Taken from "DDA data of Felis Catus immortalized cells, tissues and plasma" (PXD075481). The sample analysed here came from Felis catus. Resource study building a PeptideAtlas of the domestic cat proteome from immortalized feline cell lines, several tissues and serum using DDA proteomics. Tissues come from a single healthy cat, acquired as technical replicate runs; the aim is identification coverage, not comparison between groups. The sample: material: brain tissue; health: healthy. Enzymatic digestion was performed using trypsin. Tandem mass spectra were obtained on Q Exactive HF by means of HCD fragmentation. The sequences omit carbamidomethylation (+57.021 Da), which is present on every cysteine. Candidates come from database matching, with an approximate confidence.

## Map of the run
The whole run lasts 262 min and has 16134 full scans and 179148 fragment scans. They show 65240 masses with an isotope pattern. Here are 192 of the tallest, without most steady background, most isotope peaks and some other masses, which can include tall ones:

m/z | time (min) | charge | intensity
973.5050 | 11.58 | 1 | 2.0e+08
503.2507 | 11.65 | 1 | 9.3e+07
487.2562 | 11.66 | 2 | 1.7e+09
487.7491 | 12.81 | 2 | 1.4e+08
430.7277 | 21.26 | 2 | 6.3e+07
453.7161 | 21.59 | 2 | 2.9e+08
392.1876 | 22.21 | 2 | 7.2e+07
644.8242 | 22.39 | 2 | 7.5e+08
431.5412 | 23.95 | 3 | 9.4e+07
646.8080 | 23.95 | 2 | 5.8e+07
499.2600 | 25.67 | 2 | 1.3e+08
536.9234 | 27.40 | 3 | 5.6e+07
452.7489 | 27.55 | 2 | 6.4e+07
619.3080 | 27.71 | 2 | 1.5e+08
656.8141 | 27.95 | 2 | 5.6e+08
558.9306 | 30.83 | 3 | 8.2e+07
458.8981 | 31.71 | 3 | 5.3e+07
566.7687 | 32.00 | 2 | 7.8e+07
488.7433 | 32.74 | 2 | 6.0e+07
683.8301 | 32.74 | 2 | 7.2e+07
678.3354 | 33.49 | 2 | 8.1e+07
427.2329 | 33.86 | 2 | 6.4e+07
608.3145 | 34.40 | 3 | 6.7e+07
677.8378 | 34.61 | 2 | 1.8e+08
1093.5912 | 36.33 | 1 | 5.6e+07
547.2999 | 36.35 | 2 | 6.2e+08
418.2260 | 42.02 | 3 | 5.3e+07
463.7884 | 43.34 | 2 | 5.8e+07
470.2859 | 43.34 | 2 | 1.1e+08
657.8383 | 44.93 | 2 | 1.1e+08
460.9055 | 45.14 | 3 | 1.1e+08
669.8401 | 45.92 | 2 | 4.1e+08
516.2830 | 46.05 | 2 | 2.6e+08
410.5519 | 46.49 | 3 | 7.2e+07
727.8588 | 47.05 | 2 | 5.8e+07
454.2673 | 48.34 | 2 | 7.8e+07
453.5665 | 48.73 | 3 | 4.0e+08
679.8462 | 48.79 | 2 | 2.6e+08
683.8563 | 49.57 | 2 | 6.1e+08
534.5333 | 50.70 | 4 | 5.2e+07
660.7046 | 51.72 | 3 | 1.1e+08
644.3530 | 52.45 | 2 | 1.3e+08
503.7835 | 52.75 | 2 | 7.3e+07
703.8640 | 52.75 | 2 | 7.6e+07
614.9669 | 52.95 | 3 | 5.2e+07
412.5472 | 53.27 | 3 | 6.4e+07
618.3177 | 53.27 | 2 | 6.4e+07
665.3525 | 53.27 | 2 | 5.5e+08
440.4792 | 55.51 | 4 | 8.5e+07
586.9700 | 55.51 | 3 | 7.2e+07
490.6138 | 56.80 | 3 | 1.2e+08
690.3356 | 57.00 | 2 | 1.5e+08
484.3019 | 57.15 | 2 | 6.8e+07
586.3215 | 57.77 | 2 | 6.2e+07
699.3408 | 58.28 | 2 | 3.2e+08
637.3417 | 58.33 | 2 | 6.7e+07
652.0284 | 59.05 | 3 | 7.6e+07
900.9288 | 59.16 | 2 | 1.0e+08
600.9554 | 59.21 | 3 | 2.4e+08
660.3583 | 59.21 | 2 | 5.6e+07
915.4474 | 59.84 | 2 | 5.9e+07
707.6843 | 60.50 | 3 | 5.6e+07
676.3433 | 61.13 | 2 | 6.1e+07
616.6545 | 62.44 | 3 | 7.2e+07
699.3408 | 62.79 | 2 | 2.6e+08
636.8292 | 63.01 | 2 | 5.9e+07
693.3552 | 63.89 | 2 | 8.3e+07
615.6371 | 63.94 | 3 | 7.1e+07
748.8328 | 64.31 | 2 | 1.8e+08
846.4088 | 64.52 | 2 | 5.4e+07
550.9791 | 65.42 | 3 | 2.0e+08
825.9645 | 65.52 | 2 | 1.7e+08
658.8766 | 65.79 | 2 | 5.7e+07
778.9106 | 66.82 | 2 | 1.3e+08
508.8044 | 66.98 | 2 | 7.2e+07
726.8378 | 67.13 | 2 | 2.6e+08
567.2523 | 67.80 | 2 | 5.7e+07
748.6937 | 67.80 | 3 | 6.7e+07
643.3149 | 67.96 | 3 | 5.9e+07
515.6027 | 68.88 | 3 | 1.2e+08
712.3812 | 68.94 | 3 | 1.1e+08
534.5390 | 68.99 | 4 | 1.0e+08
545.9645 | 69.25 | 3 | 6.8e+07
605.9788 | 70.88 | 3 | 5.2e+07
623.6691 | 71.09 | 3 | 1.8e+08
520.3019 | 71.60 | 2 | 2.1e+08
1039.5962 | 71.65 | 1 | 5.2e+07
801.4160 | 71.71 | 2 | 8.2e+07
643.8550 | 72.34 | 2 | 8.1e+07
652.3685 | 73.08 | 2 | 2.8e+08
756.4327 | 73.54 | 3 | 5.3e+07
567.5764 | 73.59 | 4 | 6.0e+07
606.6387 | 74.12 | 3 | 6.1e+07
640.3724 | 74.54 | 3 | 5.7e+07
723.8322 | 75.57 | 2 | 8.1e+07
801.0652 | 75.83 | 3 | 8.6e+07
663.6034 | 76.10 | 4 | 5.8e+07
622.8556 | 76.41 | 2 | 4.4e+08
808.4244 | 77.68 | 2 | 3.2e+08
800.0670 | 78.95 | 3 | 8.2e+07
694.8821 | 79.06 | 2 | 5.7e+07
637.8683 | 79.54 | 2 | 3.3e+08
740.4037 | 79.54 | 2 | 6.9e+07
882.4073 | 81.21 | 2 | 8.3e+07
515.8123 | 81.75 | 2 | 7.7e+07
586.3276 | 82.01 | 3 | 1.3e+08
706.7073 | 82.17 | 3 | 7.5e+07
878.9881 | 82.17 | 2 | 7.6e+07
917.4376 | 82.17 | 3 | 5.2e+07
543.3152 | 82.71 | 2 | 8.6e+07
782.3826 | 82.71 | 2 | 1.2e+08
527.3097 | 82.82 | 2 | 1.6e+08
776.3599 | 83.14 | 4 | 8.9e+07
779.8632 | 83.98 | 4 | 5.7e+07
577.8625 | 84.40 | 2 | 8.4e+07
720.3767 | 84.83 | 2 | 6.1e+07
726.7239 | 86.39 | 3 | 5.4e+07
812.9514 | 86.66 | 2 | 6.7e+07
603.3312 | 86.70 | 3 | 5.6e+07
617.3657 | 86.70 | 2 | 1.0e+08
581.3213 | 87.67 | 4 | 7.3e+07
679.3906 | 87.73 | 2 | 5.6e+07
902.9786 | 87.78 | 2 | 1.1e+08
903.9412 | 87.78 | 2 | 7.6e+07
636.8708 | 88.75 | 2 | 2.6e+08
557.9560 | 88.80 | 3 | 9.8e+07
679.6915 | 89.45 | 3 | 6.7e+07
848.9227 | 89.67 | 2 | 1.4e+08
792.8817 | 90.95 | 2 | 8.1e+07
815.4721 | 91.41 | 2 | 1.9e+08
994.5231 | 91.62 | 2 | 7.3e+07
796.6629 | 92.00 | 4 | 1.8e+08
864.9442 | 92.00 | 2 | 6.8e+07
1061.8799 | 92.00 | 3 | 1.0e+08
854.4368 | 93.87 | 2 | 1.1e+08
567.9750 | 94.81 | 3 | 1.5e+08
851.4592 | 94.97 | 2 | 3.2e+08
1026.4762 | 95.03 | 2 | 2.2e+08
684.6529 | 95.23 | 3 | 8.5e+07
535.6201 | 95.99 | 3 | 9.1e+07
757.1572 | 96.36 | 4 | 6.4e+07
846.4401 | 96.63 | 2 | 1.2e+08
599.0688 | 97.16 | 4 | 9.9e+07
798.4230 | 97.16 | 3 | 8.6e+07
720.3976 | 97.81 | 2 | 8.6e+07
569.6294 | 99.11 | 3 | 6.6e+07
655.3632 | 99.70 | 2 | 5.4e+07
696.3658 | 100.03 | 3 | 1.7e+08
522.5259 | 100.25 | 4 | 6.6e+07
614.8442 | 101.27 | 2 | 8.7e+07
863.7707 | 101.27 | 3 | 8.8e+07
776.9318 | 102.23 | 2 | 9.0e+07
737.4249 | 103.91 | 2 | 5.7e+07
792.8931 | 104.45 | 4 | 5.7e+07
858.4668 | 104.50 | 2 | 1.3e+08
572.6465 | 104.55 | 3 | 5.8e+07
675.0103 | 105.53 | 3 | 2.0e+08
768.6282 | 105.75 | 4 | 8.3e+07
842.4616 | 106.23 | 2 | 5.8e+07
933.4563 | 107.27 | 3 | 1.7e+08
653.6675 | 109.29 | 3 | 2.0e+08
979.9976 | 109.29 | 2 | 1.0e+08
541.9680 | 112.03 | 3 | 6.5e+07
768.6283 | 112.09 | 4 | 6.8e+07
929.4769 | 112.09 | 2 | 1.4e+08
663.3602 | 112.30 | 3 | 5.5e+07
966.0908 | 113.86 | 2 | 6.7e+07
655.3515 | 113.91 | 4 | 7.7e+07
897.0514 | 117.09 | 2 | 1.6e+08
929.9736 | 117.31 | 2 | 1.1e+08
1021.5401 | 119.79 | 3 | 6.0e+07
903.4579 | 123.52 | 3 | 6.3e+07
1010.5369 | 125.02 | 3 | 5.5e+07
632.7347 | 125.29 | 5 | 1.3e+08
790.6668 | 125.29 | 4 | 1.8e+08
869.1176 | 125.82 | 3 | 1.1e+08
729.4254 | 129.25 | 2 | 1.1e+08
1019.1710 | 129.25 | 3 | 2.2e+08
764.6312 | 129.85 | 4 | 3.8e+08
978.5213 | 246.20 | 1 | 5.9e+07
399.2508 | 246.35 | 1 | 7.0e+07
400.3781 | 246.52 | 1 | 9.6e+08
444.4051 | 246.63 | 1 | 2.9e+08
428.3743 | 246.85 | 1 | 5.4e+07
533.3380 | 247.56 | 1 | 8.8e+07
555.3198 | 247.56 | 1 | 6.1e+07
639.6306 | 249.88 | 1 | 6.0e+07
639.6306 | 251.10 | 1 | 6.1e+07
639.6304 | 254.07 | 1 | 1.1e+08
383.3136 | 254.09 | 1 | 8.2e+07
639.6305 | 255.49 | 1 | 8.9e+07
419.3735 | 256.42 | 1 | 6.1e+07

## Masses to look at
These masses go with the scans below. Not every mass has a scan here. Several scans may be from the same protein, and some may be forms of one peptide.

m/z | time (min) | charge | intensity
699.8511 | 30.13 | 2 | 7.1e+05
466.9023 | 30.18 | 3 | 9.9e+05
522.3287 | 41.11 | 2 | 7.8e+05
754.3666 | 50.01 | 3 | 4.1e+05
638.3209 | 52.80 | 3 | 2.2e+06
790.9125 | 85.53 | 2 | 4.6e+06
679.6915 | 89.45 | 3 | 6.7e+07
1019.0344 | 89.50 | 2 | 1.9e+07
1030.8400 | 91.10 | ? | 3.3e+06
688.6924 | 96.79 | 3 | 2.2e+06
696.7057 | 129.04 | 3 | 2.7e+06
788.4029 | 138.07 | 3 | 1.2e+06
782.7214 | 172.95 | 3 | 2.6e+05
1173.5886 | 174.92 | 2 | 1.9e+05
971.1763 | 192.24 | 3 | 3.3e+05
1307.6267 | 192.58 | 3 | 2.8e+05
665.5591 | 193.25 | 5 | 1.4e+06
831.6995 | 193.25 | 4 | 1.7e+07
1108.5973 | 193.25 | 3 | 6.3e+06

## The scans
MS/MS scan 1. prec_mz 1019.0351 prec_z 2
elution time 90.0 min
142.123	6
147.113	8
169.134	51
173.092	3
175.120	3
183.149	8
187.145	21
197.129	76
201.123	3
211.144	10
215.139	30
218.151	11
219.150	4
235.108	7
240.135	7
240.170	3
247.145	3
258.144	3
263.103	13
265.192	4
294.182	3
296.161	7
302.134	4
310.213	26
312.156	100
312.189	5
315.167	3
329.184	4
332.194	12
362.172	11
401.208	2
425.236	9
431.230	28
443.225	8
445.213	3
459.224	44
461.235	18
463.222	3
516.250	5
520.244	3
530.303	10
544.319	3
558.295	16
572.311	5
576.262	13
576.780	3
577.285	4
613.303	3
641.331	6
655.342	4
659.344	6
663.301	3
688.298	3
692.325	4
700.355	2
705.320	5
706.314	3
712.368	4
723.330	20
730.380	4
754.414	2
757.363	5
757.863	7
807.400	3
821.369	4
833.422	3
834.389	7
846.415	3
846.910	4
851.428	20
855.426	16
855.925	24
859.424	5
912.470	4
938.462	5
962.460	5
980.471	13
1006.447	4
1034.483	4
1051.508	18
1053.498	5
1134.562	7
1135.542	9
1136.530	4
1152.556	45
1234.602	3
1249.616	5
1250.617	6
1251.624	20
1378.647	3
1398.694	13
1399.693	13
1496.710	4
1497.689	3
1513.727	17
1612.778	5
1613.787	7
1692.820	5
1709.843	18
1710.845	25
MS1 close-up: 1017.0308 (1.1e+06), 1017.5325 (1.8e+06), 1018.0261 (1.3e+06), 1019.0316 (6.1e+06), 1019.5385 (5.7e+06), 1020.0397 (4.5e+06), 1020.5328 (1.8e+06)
Candidate: ITLPVDFVTAEKFDENAK
Confidence in the match: 99%
Peaks accounted for:
| m/z | ion |
|---|---|
| 147.113 | y1 |
| 218.151 | y2 |
| 332.194 | y3 |
| 461.235 | y4 |
| 576.262 | y5 |
| 723.330 | y6 |
| 851.428 | y7 |
| 980.471 | y8 |
| 1051.508 | y9 |
| 1152.556 | y10 |
| 576.780 | y10++ |
| 1251.624 | y11 |
| 1398.694 | y12 |
| 1513.727 | y13 |
| 757.363 | y13++ |
| 1612.778 | y14 |
| 1709.843 | y15 |
| 855.426 | y15++ |
| 215.139 | b2 |
| 201.123 | y2-NH3 |
| 315.167 | y3-NH3 |
| 443.225 | y4-H2O |
| 705.320 | y6-H2O |
| 833.422 | y7-H2O |
| 962.460 | y8-H2O |
| 1034.483 | y9-NH3 |
| 1234.602 | y11-NH3 |
| 1692.820 | y15-NH3 |
| 846.415 | y15-H2O++ |
| 846.910 | y15-NH3++ |
| 197.129 | b2-H2O |
| 310.213 | b3-H2O |
| 187.145 | a2 |
| 173.092 | internal-TA |
| 183.149 | internal-LP-CO |
| 211.144 | internal-LP |
| 219.150 | internal-FV-CO |
| 235.108 | internal-DF-CO |
| 240.135 | internal-EK-H2O |
| 247.145 | internal-FV |
| 258.144 | internal-EK |
| 263.103 | internal-DF |
| 302.134 | internal-TAE |
| 312.156 | internal-PVD |
| 329.184 | internal-AEK |
| 362.172 | internal-VDF |
| 459.224 | internal-PVDF |
| 463.222 | internal-DFVT |
| 520.244 | internal-EKFD |
| 558.295 | internal-PVDFV |
| 659.344 | internal-PVDFVT |
| 577.285 | y10++ 13C |
| 757.863 | y13++ 13C |
| 855.925 | y15++ 13C |
| 1399.693 | y12 13C |
| 1613.787 | y14 13C |
| 1710.845 | y15 13C |

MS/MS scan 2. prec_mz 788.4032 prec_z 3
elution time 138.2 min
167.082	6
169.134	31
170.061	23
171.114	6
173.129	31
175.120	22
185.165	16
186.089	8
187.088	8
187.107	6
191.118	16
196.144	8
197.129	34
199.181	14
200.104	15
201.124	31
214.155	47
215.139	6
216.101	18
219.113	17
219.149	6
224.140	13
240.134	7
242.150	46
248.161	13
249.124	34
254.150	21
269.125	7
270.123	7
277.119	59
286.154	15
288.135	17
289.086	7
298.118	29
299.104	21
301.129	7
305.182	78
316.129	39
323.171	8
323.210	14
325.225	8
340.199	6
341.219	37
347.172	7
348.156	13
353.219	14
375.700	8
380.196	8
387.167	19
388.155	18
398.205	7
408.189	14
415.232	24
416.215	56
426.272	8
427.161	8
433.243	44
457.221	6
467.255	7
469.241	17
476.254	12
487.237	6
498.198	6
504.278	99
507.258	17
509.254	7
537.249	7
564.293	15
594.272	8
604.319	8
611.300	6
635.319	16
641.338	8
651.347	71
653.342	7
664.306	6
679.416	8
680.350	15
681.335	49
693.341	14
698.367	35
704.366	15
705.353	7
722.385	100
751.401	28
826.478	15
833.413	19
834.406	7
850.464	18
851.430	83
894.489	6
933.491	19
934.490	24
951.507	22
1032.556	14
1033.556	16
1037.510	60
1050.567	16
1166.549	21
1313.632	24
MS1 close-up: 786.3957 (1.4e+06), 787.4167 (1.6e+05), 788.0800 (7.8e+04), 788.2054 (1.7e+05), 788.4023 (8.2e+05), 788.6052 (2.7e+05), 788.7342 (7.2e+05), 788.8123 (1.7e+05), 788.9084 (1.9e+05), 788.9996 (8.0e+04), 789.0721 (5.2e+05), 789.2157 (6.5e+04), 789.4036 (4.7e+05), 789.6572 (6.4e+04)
Candidate: QIVWNGPVGVFEWEAFAQGTK
Confidence in the match: 99%
Peaks accounted for:
| m/z | ion |
|---|---|
| 248.161 | y2 |
| 305.182 | y3 |
| 433.243 | y4 |
| 504.278 | y5 |
| 651.347 | y6 |
| 722.385 | y7 |
| 851.430 | y8 |
| 1037.510 | y9 |
| 1166.549 | y10 |
| 1313.632 | y11 |
| 833.413 | y15++ |
| 242.150 | b2 |
| 341.219 | b3 |
| 641.338 | b5 |
| 698.367 | b6 |
| 894.489 | b8 |
| 951.507 | b9 |
| 1050.567 | b10 |
| 415.232 | y4-H2O |
| 416.215 | y4-NH3 |
| 704.366 | y7-H2O |
| 705.353 | y7-NH3 |
| 834.406 | y8-NH3 |
| 224.140 | b2-H2O |
| 323.210 | b3-H2O |
| 680.350 | b6-H2O |
| 681.335 | b6-NH3 |
| 933.491 | b9-H2O |
| 934.490 | b9-NH3 |
| 1032.556 | b10-H2O |
| 1033.556 | b10-NH3 |
| 214.155 | a2 |
| 169.134 | internal-PV-CO |
| 186.089 | internal-QG |
| 191.118 | internal-AF-CO |
| 197.129 | internal-PV |
| 200.104 | internal-AQ |
| 219.113 | internal-AF |
| 249.124 | internal-FE-CO |
| 254.150 | internal-GPV |
| 269.125 | internal-NGP |
| 277.119 | internal-FE |
| 286.154 | internal-VW |
| 288.135 | internal-EW-CO |
| 298.118 | internal-EW-H2O |
| 301.129 | internal-WN |
| 316.129 | internal-EW |
| 347.172 | internal-FAQ |
| 348.156 | internal-EAF |
| 353.219 | internal-PVGV |
| 387.167 | internal-WEA |
| 457.221 | internal-VWNG |

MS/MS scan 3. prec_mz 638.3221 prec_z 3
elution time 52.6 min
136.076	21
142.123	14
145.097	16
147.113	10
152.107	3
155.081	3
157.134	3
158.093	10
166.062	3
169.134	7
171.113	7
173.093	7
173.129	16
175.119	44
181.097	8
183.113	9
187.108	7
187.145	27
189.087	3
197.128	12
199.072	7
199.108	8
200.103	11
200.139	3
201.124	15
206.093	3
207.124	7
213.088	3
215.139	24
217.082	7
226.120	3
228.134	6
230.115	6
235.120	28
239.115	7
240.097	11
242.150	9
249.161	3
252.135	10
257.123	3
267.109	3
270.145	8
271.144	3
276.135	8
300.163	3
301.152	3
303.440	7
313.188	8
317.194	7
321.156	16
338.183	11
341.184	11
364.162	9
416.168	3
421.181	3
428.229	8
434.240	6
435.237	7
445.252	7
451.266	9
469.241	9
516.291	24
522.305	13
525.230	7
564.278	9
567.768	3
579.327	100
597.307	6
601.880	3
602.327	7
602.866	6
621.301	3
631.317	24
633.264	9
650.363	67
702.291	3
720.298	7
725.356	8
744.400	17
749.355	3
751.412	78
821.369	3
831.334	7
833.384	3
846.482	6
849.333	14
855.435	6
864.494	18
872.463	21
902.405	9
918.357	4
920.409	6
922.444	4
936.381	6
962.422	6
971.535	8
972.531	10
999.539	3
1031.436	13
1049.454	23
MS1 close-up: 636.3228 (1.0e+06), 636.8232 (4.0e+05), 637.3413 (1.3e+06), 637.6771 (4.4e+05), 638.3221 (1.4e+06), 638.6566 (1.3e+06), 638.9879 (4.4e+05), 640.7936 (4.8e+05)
Candidate: LSPHEGPDSELTAGALYR
Confidence in the match: 99%
Peaks accounted for:
| m/z | ion |
|---|---|
| 175.119 | y1 |
| 338.183 | y2 |
| 451.266 | y3 |
| 522.305 | y4 |
| 579.327 | y5 |
| 650.363 | y6 |
| 751.412 | y7 |
| 864.494 | y8 |
| 201.124 | b2 |
| 435.237 | b4 |
| 564.278 | b5 |
| 621.301 | b6 |
| 833.384 | b8 |
| 920.409 | b9 |
| 1049.454 | b10 |
| 525.230 | b10++ |
| 158.093 | y1-NH3 |
| 321.156 | y2-NH3 |
| 434.240 | y3-NH3 |
| 846.482 | y8-H2O |
| 183.113 | b2-H2O |
| 902.405 | b9-H2O |
| 1031.436 | b10-H2O |
| 173.129 | a2 |
| 145.097 | internal-TA-CO |
| 155.081 | internal-GP |
| 173.093 | internal-TA |
| 187.145 | internal-LT-CO |
| 189.087 | internal-SE-CO |
| 197.128 | internal-LT-H2O |
| 199.072 | internal-SE-H2O |
| 200.103 | internal-AGA |
| 207.124 | internal-PH-CO |
| 213.088 | internal-PD |
| 215.139 | internal-LT |
| 217.082 | internal-SE |
| 230.115 | internal-TAG |
| 235.120 | internal-PH |
| 239.115 | internal-HE-CO |
| 242.150 | internal-GAL |
| 267.109 | internal-HE |
| 301.152 | internal-TAGA |
| 313.188 | internal-AGAL |
| 364.162 | internal-PHE |
| 421.181 | internal-PHEG |
| 633.264 | internal-PHEGPD |
| 136.076 | imm. Y |

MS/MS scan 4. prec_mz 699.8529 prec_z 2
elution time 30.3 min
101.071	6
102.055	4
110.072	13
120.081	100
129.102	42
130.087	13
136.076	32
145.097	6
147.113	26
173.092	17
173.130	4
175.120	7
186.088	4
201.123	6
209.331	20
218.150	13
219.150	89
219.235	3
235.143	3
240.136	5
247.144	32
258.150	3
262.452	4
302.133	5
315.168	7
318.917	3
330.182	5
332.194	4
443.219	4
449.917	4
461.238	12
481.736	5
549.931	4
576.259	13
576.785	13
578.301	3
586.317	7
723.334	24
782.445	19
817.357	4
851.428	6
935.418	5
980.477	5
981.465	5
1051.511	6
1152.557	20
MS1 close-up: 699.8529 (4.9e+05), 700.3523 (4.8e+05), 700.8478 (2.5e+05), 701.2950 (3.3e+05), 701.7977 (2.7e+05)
Compared with scan 1, this peptide measures about 638.36 Da lighter. Recurring here: that scan's y4, y5, y6, y7, y8, y9, y10 and y10++.
Candidate: FVTAEKFDENAK
Confidence in the match: 99%
Peaks accounted for:
| m/z | ion |
|---|---|
| 147.113 | y1 |
| 218.150 | y2 |
| 332.194 | y3 |
| 461.238 | y4 |
| 576.259 | y5 |
| 723.334 | y6 |
| 851.428 | y7 |
| 980.477 | y8 |
| 1051.511 | y9 |
| 1152.557 | y10 |
| 576.785 | y10++ |
| 247.144 | b2 |
| 129.102 | y1-H2O |
| 130.087 | y1-NH3 |
| 201.123 | y2-NH3 |
| 315.168 | y3-NH3 |
| 443.219 | y4-H2O |
| 481.736 | y8-H2O++ |
| 330.182 | b3-H2O |
| 219.150 | a2 |
| 145.097 | internal-TA-CO |
| 173.092 | internal-TA |
| 186.088 | internal-NA |
| 102.055 | imm. E |
| 120.081 | imm. F |

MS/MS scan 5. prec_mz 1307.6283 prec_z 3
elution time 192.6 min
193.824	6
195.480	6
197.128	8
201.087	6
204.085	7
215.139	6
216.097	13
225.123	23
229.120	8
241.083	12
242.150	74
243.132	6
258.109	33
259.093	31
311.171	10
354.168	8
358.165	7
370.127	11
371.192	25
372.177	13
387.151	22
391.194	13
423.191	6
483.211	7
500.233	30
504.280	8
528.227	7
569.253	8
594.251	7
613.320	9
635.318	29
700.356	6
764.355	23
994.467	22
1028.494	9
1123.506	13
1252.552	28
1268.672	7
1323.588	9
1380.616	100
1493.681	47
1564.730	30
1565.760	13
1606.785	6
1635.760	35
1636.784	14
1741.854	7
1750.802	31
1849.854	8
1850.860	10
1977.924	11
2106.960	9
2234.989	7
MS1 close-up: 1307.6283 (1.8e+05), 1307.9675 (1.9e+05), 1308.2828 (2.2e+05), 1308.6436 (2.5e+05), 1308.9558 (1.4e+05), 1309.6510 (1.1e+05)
Candidate: LQEELSQAESTIDELKEQVDAALGAEEMVEMLTDR
Confidence in the match: 99%
Peaks accounted for:
| m/z | ion |
|---|---|
| 391.194 | y3 |
| 504.280 | y4 |
| 635.318 | y5 |
| 764.355 | y6 |
| 994.467 | y8 |
| 1123.506 | y9 |
| 1252.552 | y10 |
| 1323.588 | y11 |
| 1380.616 | y12 |
| 1493.681 | y13 |
| 1564.730 | y14 |
| 1635.760 | y15 |
| 1750.802 | y16 |
| 1849.854 | y17 |
| 1977.924 | y18 |
| 2106.960 | y19 |
| 242.150 | b2 |
| 371.192 | b3 |
| 500.233 | b4 |
| 613.320 | b5 |
| 700.356 | b6 |
| 1028.494 | b9 |
| 225.123 | b2-NH3 |
| 354.168 | b3-NH3 |
| 483.211 | b4-NH3 |
| 197.128 | internal-TI-H2O |
| 201.087 | internal-AE |
| 215.139 | internal-TI |
| 216.097 | internal-SQ |
| 229.120 | internal-ID |
| 241.083 | internal-EE-H2O |
| 243.132 | internal-EL |
| 258.109 | internal-QE |
| 259.093 | internal-EE |
| 372.177 | internal-EEL |
| 387.151 | internal-QEE |
| 1850.860 | y17 13C |

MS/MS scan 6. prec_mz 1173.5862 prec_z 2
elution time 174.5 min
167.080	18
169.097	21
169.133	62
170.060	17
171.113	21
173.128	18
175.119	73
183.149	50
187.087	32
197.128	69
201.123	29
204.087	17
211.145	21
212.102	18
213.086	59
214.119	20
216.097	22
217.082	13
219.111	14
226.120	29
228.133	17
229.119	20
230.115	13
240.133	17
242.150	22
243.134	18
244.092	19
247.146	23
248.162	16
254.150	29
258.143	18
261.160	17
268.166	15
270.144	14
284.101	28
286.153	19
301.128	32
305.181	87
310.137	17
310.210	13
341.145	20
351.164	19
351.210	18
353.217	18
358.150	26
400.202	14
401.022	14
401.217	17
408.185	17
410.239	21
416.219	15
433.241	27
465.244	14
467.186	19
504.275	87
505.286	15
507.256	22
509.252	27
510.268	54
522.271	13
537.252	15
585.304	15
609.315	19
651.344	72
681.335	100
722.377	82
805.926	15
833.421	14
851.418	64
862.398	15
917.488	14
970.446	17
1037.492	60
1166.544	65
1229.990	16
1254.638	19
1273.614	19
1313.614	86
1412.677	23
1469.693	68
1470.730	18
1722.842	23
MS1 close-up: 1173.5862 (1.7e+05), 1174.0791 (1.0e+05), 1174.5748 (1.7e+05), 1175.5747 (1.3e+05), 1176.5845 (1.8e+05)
Relative to scan 2, this peptide measures about 17.03 Da lighter. Recurring here: scan 2's y5, y6, y7, y8, y9, y10, y11 and y15++. Shifted by that mass: that scan's b6 to 681.335.
Candidate: (-17.03)-QIVWNGPVGVFEWEAFAQGTK
Confidence in the match: 99%
Peaks accounted for:
| m/z | ion |
|---|---|
| 248.162 | y2 |
| 305.181 | y3 |
| 433.241 | y4 |
| 504.275 | y5 |
| 651.344 | y6 |
| 722.377 | y7 |
| 851.418 | y8 |
| 1037.492 | y9 |
| 1166.544 | y10 |
| 1313.614 | y11 |
| 1412.677 | y12 |
| 1469.693 | y13 |
| 833.421 | y15++ |
| 1722.842 | y16 |
| 510.268 | b4 |
| 681.335 | b6 |
| 416.219 | y4-NH3 |
| 197.128 | a2 |
| 219.111 | internal-AF |
| 254.150 | internal-GPV |
| 286.153 | internal-VW |
| 301.128 | internal-WN |
| 353.217 | internal-PVGV |
| 358.150 | internal-WNG |

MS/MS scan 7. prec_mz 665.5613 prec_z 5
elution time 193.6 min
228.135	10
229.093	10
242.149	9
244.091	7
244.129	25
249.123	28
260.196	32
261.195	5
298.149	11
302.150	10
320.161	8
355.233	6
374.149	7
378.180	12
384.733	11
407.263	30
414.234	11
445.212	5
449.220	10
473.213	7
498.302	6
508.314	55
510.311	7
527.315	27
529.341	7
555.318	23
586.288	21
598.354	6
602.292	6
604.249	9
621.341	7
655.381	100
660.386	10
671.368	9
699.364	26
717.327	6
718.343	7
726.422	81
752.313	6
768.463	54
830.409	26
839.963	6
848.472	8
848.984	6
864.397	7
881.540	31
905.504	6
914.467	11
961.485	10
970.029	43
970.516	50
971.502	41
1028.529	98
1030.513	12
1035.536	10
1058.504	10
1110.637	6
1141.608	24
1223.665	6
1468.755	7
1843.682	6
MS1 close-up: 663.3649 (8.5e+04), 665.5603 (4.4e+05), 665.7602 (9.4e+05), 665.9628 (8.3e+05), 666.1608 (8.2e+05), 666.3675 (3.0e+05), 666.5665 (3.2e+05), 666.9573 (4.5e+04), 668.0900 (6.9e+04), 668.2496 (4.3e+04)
Candidate: VADKIQLINNMLDKVNEMIIGGGMAFTFLK
Confidence in the match: 99%
Peaks accounted for:
| m/z | ion |
|---|---|
| 260.196 | y2 |
| 407.263 | y3 |
| 508.314 | y4 |
| 726.422 | y6 |
| 914.467 | y8 |
| 971.502 | y9 |
| 1028.529 | y10 |
| 1141.608 | y11 |
| 414.234 | b4 |
| 527.315 | b5 |
| 655.381 | b6 |
| 768.463 | b7 |
| 384.733 | b7++ |
| 881.540 | b8 |
| 498.302 | b9++ |
| 555.318 | b10++ |
| 1468.755 | b13 |
| 848.472 | b15++ |
| 905.504 | b16++ |
| 970.029 | b17++ |
| 1035.536 | b18++ |
| 1223.665 | b11-NH3 |
| 839.963 | b15-NH3++ |
| 228.135 | internal-IN |
| 229.093 | internal-NN |
| 242.149 | internal-IQ |
| 244.091 | internal-NE |
| 244.129 | internal-DK |
| 249.123 | internal-FT |
| 302.150 | internal-AFT-H2O |
| 320.161 | internal-AFT |
| 355.233 | internal-IQL |

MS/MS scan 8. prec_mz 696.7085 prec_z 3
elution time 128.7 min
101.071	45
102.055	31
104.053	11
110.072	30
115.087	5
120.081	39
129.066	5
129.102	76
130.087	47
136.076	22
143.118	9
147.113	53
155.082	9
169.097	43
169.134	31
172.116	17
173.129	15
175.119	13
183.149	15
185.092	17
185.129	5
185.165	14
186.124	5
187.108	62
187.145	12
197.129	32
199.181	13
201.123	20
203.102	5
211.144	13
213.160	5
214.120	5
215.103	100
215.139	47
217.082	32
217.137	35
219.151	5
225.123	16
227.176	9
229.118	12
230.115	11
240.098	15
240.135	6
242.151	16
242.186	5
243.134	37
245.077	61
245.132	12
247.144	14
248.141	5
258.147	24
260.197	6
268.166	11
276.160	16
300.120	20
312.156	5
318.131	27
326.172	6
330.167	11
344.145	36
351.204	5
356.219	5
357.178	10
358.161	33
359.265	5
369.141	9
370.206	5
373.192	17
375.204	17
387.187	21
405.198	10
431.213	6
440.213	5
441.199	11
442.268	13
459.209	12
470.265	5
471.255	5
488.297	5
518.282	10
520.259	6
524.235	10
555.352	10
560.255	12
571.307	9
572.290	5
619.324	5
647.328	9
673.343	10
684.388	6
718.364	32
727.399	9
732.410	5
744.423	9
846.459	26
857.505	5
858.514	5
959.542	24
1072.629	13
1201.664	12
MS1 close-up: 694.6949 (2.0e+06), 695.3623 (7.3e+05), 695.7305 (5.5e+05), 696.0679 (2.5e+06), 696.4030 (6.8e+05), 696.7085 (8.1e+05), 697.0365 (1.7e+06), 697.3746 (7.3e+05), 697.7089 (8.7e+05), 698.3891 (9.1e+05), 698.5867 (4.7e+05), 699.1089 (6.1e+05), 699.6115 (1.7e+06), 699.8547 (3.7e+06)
Candidate: VDELTTDLEILKAEIEEK
Confidence in the match: 99%
Peaks accounted for:
| m/z | ion |
|---|---|
| 147.113 | y1 |
| 276.160 | y2 |
| 405.198 | y3 |
| 203.102 | y3++ |
| 518.282 | y4 |
| 647.328 | y5 |
| 718.364 | y6 |
| 846.459 | y7 |
| 959.542 | y8 |
| 1072.629 | y9 |
| 1201.664 | y10 |
| 215.103 | b2 |
| 344.145 | b3 |
| 129.102 | y1-H2O |
| 130.087 | y1-NH3 |
| 258.147 | y2-H2O |
| 387.187 | y3-H2O |
| 187.108 | a2 |
| 300.120 | internal-TTD-H2O |
| 312.156 | internal-TDL-H2O |
| 318.131 | internal-TTD |
| 330.167 | internal-TDL |
| 356.219 | internal-LEI |
| 358.161 | internal-DEL |
| 431.213 | internal-LTTD |
| 442.268 | internal-LKAE |
| 459.209 | internal-DELT |
| 102.055 | imm. E |

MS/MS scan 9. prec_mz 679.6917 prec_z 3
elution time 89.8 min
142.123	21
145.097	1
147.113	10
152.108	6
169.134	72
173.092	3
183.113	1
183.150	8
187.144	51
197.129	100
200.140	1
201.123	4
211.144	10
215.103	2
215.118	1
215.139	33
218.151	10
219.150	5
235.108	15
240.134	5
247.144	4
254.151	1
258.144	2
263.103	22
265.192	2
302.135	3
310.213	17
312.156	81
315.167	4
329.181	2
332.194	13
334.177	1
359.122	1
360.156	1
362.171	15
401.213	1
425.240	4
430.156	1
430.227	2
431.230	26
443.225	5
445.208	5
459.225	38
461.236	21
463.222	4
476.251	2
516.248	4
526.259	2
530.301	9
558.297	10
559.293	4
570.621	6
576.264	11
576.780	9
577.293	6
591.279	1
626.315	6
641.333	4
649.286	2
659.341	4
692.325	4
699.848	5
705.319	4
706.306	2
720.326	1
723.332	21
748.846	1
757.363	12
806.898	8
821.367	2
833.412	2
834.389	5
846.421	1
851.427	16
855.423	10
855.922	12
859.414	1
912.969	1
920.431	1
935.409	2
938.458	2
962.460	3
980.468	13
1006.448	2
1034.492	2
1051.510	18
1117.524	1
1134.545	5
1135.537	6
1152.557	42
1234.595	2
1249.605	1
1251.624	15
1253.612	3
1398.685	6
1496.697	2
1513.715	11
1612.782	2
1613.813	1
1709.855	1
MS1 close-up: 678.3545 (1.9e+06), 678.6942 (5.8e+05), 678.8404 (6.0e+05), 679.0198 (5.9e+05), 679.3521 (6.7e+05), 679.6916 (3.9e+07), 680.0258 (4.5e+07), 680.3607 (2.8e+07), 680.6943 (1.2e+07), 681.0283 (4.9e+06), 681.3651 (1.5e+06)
Same neutral mass as scan 1, in a different charge state and at about the same time. Recurring here: scan 1's y10++, y11, y12, y13, y13++, y14, y15 and y15++.
Candidate: ITLPVDFVTAEKFDENAK
Confidence in the match: 99%
Peaks accounted for:
| m/z | ion |
|---|---|
| 147.113 | y1 |
| 218.151 | y2 |
| 332.194 | y3 |
| 461.236 | y4 |
| 576.264 | y5 |
| 723.332 | y6 |
| 362.171 | y6++ |
| 851.427 | y7 |
| 980.468 | y8 |
| 1051.510 | y9 |
| 526.259 | y9++ |
| 1152.557 | y10 |
| 576.780 | y10++ |
| 1251.624 | y11 |
| 626.315 | y11++ |
| 1398.685 | y12 |
| 699.848 | y12++ |
| 1513.715 | y13 |
| 757.363 | y13++ |
| 1612.782 | y14 |
| 806.898 | y14++ |
| 1709.855 | y15 |
| 855.423 | y15++ |
| 570.621 | y15+++ |
| 215.139 | b2 |
| 200.140 | y2-H2O |
| 201.123 | y2-NH3 |
| 315.167 | y3-NH3 |
| 443.225 | y4-H2O |
| 705.319 | y6-H2O |
| 706.306 | y6-NH3 |
| 833.412 | y7-H2O |
| 962.460 | y8-H2O |
| 1034.492 | y9-NH3 |
| 1134.545 | y10-H2O |
| 1135.537 | y10-NH3 |
| 1234.595 | y11-NH3 |
| 1496.697 | y13-NH3 |
| 748.846 | y13-NH3++ |
| 846.421 | y15-H2O++ |
| 197.129 | b2-H2O |
| 310.213 | b3-H2O |
| 187.144 | a2 |
| 145.097 | internal-TA-CO |
| 173.092 | internal-TA |
| 183.150 | internal-LP-CO |
| 211.144 | internal-LP |
| 215.103 | internal-VD |
| 219.150 | internal-FV-CO |
| 235.108 | internal-DF-CO |
| 240.134 | internal-EK-H2O |
| 247.144 | internal-FV |
| 258.144 | internal-EK |
| 263.103 | internal-DF |
| 302.135 | internal-TAE |
| 312.156 | internal-PVD |
| 329.181 | internal-AEK |
| 359.122 | internal-DEN |
| 425.240 | internal-LPVD |
| 430.156 | internal-DENA |
| 430.227 | internal-TAEK |
| 459.225 | internal-PVDF |
| 463.222 | internal-DFVT |
| 476.251 | internal-AEKF |
| 558.297 | internal-PVDFV |
| 659.341 | internal-PVDFVT |
| 855.922 | y15++ 13C |

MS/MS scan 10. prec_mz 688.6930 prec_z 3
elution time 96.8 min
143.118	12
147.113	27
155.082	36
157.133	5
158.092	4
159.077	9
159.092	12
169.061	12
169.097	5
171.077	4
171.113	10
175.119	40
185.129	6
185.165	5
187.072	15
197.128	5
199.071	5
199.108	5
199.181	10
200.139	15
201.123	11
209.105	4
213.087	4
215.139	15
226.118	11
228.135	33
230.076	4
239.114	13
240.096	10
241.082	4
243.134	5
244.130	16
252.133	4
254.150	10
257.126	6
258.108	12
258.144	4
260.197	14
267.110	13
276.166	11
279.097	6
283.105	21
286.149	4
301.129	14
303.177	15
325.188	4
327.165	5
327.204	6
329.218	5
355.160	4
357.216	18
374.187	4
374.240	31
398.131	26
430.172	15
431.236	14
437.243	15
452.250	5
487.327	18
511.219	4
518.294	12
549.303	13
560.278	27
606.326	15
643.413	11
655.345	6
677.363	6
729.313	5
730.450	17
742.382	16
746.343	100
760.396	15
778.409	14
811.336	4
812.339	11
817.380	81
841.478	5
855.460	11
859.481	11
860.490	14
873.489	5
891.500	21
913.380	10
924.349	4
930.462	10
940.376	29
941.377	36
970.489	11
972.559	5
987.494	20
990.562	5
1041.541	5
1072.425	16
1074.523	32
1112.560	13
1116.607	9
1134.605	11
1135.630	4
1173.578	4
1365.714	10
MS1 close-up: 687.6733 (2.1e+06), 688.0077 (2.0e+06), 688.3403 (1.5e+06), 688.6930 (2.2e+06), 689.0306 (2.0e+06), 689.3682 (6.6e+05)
Candidate: GPPPSGIATLVSGIAGEEQQR
Confidence in the match: 99%
Peaks accounted for:
| m/z | ion |
|---|---|
| 175.119 | y1 |
| 303.177 | y2 |
| 431.236 | y3 |
| 560.278 | y4 |
| 746.343 | y6 |
| 817.380 | y7 |
| 930.462 | y8 |
| 987.494 | y9 |
| 1074.523 | y10 |
| 1173.578 | y11 |
| 155.082 | b2 |
| 252.133 | b3 |
| 606.326 | b7 |
| 677.363 | b8 |
| 778.409 | b9 |
| 891.500 | b10 |
| 990.562 | b11 |
| 1134.605 | b13 |
| 158.092 | y1-NH3 |
| 286.149 | y2-NH3 |
| 729.313 | y6-NH3 |
| 760.396 | b9-H2O |
| 873.489 | b10-H2O |
| 972.559 | b11-H2O |
| 1116.607 | b13-H2O |
| 226.118 | internal-VSG-H2O |
| 240.096 | internal-AGE-H2O |
| 244.130 | internal-VSG |
| 258.108 | internal-AGE |
| 258.144 | internal-SGI |
| 357.216 | internal-LVSG |
| 452.250 | internal-PPSGI |
| 549.303 | internal-PPPSGI |

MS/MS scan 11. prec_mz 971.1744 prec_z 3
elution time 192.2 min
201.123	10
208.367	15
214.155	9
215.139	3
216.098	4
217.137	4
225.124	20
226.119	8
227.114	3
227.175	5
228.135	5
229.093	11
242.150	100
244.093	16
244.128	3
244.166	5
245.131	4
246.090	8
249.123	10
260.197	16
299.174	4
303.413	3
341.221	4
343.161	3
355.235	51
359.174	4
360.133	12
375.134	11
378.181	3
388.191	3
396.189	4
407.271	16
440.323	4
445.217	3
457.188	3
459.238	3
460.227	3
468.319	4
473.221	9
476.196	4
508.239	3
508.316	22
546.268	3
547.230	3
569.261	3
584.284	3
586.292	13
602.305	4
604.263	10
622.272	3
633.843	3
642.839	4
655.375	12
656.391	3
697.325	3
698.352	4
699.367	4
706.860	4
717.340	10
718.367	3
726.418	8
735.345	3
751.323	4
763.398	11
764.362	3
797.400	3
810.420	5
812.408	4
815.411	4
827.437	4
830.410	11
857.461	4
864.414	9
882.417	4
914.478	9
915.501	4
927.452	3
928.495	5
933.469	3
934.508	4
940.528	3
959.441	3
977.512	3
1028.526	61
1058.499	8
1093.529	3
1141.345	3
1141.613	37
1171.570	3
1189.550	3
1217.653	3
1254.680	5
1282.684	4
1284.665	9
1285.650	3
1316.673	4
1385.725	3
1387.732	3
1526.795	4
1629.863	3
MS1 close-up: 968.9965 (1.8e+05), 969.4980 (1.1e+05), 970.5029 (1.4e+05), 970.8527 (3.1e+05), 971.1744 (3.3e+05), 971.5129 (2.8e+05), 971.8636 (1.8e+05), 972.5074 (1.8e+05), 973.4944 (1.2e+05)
Candidate: IQLINNMLDKVNEMIIGGGMAFTFLK picked at isotope +1
Confidence in the match: 40%
Not ruled out: IQLINNMLDKVN(+0.98)EMIIGGGMAFTFLK - 35%; IQLINN(+0.98)MLDKVNEMIIGGGMAFTFLK - 5%
Peaks accounted for, assuming the first:
| m/z | ion |
|---|---|
| 260.197 | y2 |
| 407.271 | y3 |
| 508.316 | y4 |
| 655.375 | y5 |
| 726.418 | y6 |
| 857.461 | y7 |
| 914.478 | y8 |
| 1028.526 | y10 |
| 1141.613 | y11 |
| 1254.680 | y12 |
| 1385.725 | y13 |
| 928.495 | y17++ |
| 242.150 | b2 |
| 355.235 | b3 |
| 468.319 | b4 |
| 827.437 | b7 |
| 940.528 | b8 |
| 763.398 | b13++ |
| 225.124 | b2-NH3 |
| 810.420 | b7-NH3 |
| 214.155 | a2 |
| 440.323 | a4 |
| 216.098 | internal-NE-CO |
| 217.137 | internal-ML-CO |
| 227.175 | internal-LI |
| 228.135 | internal-IN |
| 229.093 | internal-NN |
| 244.093 | internal-NE |
| 244.128 | internal-DK |
| 245.131 | internal-ML |
| 246.090 | internal-NM |
| 249.123 | internal-FT |
| 341.221 | internal-LIN |
| 343.161 | internal-VNE |
| 359.174 | internal-NML |
| 360.133 | internal-NNM |
| 375.134 | internal-NEM |
| 378.181 | internal-FTF-H2O |
| 396.189 | internal-FTF |
| 473.221 | internal-INNM |

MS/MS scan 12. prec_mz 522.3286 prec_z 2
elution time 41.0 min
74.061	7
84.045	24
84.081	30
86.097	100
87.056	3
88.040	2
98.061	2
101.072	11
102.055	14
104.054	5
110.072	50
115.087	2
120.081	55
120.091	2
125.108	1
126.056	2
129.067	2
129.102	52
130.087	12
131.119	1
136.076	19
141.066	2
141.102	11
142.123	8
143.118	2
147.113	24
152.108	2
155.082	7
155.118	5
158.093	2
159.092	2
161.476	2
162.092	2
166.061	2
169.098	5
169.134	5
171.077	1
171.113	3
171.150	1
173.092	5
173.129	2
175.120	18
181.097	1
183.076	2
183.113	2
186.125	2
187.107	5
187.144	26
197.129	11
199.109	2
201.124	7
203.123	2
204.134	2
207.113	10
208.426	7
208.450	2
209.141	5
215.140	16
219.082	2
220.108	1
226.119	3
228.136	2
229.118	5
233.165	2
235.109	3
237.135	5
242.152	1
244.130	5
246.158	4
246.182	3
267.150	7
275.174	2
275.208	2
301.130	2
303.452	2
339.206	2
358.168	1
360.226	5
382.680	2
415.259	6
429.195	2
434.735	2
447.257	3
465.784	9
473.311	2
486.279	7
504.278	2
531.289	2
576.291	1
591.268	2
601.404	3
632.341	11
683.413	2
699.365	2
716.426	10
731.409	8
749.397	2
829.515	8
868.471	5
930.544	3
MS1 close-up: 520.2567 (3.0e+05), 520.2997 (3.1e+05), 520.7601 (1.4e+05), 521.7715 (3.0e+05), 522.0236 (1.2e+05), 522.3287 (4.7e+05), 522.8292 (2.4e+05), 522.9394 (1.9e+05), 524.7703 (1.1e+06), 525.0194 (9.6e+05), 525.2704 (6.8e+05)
Candidate: LTLDKLNVK
Confidence in the match: 99%
Peaks accounted for:
| m/z | ion |
|---|---|
| 147.113 | y1 |
| 246.182 | y2 |
| 360.226 | y3 |
| 473.311 | y4 |
| 601.404 | y5 |
| 716.426 | y6 |
| 829.515 | y7 |
| 415.259 | y7++ |
| 465.784 | y8++ |
| 215.140 | b2 |
| 129.102 | y1-H2O |
| 130.087 | y1-NH3 |
| 197.129 | b2-H2O |
| 187.144 | a2 |
| 74.061 | imm. T |
| 84.081 | imm. K-NH3 |
| 86.097 | imm. L/I |
| 87.056 | imm. N |
| 88.040 | imm. D |

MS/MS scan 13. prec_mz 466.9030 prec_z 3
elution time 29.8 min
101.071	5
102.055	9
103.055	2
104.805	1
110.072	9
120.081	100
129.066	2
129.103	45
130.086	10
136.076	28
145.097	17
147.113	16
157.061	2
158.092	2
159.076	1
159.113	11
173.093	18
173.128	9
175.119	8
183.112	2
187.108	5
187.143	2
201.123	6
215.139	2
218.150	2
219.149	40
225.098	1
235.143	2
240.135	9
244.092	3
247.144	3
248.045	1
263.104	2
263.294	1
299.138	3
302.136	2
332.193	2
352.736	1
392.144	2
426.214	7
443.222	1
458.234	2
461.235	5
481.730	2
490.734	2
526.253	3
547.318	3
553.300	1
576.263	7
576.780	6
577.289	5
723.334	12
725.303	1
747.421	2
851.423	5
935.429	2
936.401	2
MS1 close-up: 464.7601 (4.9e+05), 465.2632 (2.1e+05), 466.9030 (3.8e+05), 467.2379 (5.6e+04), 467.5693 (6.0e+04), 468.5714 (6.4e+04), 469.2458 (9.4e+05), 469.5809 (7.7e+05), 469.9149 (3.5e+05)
The same neutral mass as scan 4, at another charge and at about the same time. Recurring here: that scan's y1, y2, y3, y4, y5, y6, y7 and y10++.
Candidate: FVTAEKFDENAK
Confidence in the match: 99%
Peaks accounted for:
| m/z | ion |
|---|---|
| 147.113 | y1 |
| 218.150 | y2 |
| 332.193 | y3 |
| 461.235 | y4 |
| 576.263 | y5 |
| 723.334 | y6 |
| 851.423 | y7 |
| 426.214 | y7++ |
| 490.734 | y8++ |
| 526.253 | y9++ |
| 576.780 | y10++ |
| 247.144 | b2 |
| 129.103 | y1-H2O |
| 130.086 | y1-NH3 |
| 201.123 | y2-NH3 |
| 443.222 | y4-H2O |
| 481.730 | y8-H2O++ |
| 219.149 | a2 |
| 145.097 | internal-TA-CO |
| 173.093 | internal-TA |
| 244.092 | internal-EN |
| 263.104 | internal-FD |
| 302.136 | internal-TAE |
| 392.144 | internal-FDE |
| 102.055 | imm. E |
| 120.081 | imm. F |

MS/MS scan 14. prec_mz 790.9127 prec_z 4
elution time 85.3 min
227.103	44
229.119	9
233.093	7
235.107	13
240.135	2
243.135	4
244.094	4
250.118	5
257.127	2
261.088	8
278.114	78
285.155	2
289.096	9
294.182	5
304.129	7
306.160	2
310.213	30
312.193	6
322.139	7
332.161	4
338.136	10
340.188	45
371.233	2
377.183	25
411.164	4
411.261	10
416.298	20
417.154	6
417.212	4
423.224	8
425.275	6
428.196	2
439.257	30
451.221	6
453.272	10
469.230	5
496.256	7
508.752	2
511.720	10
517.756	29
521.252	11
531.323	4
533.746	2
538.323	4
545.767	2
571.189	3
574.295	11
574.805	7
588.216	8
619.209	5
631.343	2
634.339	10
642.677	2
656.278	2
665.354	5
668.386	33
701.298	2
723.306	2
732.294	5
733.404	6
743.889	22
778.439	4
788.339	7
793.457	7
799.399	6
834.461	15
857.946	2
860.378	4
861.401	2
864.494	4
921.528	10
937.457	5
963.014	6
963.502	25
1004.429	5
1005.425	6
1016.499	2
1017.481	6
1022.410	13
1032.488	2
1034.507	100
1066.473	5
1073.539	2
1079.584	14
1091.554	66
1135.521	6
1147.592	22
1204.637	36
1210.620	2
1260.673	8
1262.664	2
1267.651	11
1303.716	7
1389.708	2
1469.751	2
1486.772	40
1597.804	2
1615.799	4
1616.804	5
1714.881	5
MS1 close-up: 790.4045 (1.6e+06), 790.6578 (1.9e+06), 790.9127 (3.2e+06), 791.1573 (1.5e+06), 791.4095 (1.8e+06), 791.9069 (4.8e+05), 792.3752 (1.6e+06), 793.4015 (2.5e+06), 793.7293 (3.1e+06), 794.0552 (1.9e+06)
Candidate: no reliable match
A peptide near this m/z would explain some peaks: YNVLGAETVISQMR (2+), giving b2 278.114, y2 306.160, b3 377.183, y4 521.252, y6 733.404, y10 1091.554, b11 1147.592, y11 1204.637

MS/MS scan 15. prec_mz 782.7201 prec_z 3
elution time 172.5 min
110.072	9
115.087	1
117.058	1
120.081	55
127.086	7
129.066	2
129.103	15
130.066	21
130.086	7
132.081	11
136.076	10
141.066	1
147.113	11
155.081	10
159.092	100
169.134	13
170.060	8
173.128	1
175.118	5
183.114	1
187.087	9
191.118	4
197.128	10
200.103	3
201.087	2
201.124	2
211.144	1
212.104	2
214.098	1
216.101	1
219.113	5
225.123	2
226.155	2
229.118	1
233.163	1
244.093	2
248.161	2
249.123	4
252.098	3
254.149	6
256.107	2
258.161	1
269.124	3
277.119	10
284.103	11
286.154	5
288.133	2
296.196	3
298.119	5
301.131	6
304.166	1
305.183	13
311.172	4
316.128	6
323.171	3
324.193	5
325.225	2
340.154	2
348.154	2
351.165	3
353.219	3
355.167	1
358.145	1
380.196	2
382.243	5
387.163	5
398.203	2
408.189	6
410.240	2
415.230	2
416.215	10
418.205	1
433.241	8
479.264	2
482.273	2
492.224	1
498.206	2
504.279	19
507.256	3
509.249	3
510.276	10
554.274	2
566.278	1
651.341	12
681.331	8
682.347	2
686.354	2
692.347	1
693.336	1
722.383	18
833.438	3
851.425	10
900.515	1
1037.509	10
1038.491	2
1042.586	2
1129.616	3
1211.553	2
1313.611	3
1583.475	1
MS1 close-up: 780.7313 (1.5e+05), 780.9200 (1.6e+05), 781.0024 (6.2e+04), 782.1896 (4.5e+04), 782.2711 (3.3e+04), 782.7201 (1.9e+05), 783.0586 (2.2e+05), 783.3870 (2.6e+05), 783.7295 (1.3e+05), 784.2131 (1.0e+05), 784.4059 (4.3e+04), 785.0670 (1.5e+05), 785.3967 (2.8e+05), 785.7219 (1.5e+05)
Same neutral mass as scan 6, in a different charge state, but 2 min earlier. Shared peaks include scan 6's y3, y4, y5, y6, y7, y8, y9 and y11.
Candidate: (-17.03)-QIVWNGPVGVFEWEAFAQGTK
Confidence in the match: 99%
Peaks accounted for:
| m/z | ion |
|---|---|
| 147.113 | y1 |
| 248.161 | y2 |
| 305.183 | y3 |
| 433.241 | y4 |
| 504.279 | y5 |
| 651.341 | y6 |
| 722.383 | y7 |
| 851.425 | y8 |
| 1037.509 | y9 |
| 1313.611 | y11 |
| 225.123 | b2 |
| 324.193 | b3 |
| 510.276 | b4 |
| 681.331 | b6 |
| 129.103 | y1-H2O |
| 130.086 | y1-NH3 |
| 415.230 | y4-H2O |
| 416.215 | y4-NH3 |
| 197.128 | a2 |
| 296.196 | a3 |
| 127.086 | internal-GP-CO |
| 155.081 | internal-GP |
| 191.118 | internal-AF-CO |
| 200.103 | internal-AQ |
| 201.087 | internal-EA |
| 219.113 | internal-AF |
| 249.123 | internal-FE-CO |
| 254.149 | internal-GPV |
| 258.161 | internal-VW-CO |
| 269.124 | internal-NGP |
| 277.119 | internal-FE |
| 286.154 | internal-VW |
| 288.133 | internal-EW-CO |
| 298.119 | internal-EW-H2O |
| 301.131 | internal-WN |
| 304.166 | internal-GVF |
| 311.172 | internal-GPVG |
| 316.128 | internal-EW |
| 348.154 | internal-EAF |
| 353.219 | internal-PVGV |
| 120.081 | imm. F |
| 159.092 | imm. W |

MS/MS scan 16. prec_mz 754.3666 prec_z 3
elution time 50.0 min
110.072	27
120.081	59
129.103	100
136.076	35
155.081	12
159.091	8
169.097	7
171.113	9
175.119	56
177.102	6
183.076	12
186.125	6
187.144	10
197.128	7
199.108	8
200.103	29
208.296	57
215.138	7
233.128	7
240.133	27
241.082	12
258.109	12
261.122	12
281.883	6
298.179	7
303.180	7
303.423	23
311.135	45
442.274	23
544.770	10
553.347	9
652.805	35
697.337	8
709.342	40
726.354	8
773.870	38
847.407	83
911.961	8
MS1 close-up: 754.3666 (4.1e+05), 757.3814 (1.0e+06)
Candidate: (-17.03)-QAQEKFELSENCSERPGLR
Confidence in the match: 99%
Peaks accounted for:
| m/z | ion |
|---|---|
| 175.119 | y1 |
| 442.274 | y4 |
| 544.770 | y9++ |
| 652.805 | y11++ |
| 709.342 | y12++ |
| 773.870 | y13++ |
| 847.407 | y14++ |
| 183.076 | b2 |
| 311.135 | b3 |
| 697.337 | b6-H2O |
| 155.081 | a2 |
| 171.113 | internal-GL |
| 200.103 | internal-AQ |
| 258.109 | internal-QE |
| 120.081 | imm. F |

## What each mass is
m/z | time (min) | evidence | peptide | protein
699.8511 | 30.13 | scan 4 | FVTAEKFDENAK | PGK1
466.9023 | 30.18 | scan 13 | FVTAEKFDENAK | PGK1
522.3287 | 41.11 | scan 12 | LTLDKLNVK | PGK1
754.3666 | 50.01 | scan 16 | (-17.03)-QAQEKFELSENCSERPGLR | DCTN1
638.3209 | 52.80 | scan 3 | LSPHEGPDSELTAGALYR | DCTN1
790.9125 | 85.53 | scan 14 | unknown | -
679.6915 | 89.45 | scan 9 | ITLPVDFVTAEKFDENAK | PGK1
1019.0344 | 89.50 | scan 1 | ITLPVDFVTAEKFDENAK | PGK1
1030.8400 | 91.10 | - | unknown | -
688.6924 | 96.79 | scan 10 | GPPPSGIATLVSGIAGEEQQR | DCTN1
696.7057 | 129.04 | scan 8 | VDELTTDLEILKAEIEEK | DCTN1
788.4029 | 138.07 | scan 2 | QIVWNGPVGVFEWEAFAQGTK | PGK1
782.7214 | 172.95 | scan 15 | (-17.03)-QIVWNGPVGVFEWEAFAQGTK | PGK1
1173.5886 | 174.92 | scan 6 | (-17.03)-QIVWNGPVGVFEWEAFAQGTK | PGK1
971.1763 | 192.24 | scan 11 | IQLINNMLDKVNEMIIGGGMAFTFLK picked at isotope +1 (only a guess) | PGK1, if the peptide is right
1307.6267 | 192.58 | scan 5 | LQEELSQAESTIDELKEQVDAALGAEEMVEMLTDR | DCTN1
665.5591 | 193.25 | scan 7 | VADKIQLINNMLDKVNEMIIGGGMAFTFLK | PGK1
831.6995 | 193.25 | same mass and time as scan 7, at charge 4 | VADKIQLINNMLDKVNEMIIGGGMAFTFLK | PGK1
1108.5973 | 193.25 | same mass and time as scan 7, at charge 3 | VADKIQLINNMLDKVNEMIIGGGMAFTFLK | PGK1

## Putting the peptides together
- Scans 1, 2, 4, 6, 7, 9, 12, 13 and 15: 5 peptides of Phosphoglycerate kinase (PGK1, A0ABI7VS79). These scans cover residues 7-15, 217-246, 280-297 and 333-353 of its 417 residues. Scan 11 may belong here too.
- Scans 3, 5, 8, 10 and 16: 5 peptides of Dynactin subunit 1 (DCTN1, A0ABI7YC85). These scans cover residues 332-349, 412-446, 625-643, 1050-1070 and 1134-1151 of its 1279 residues.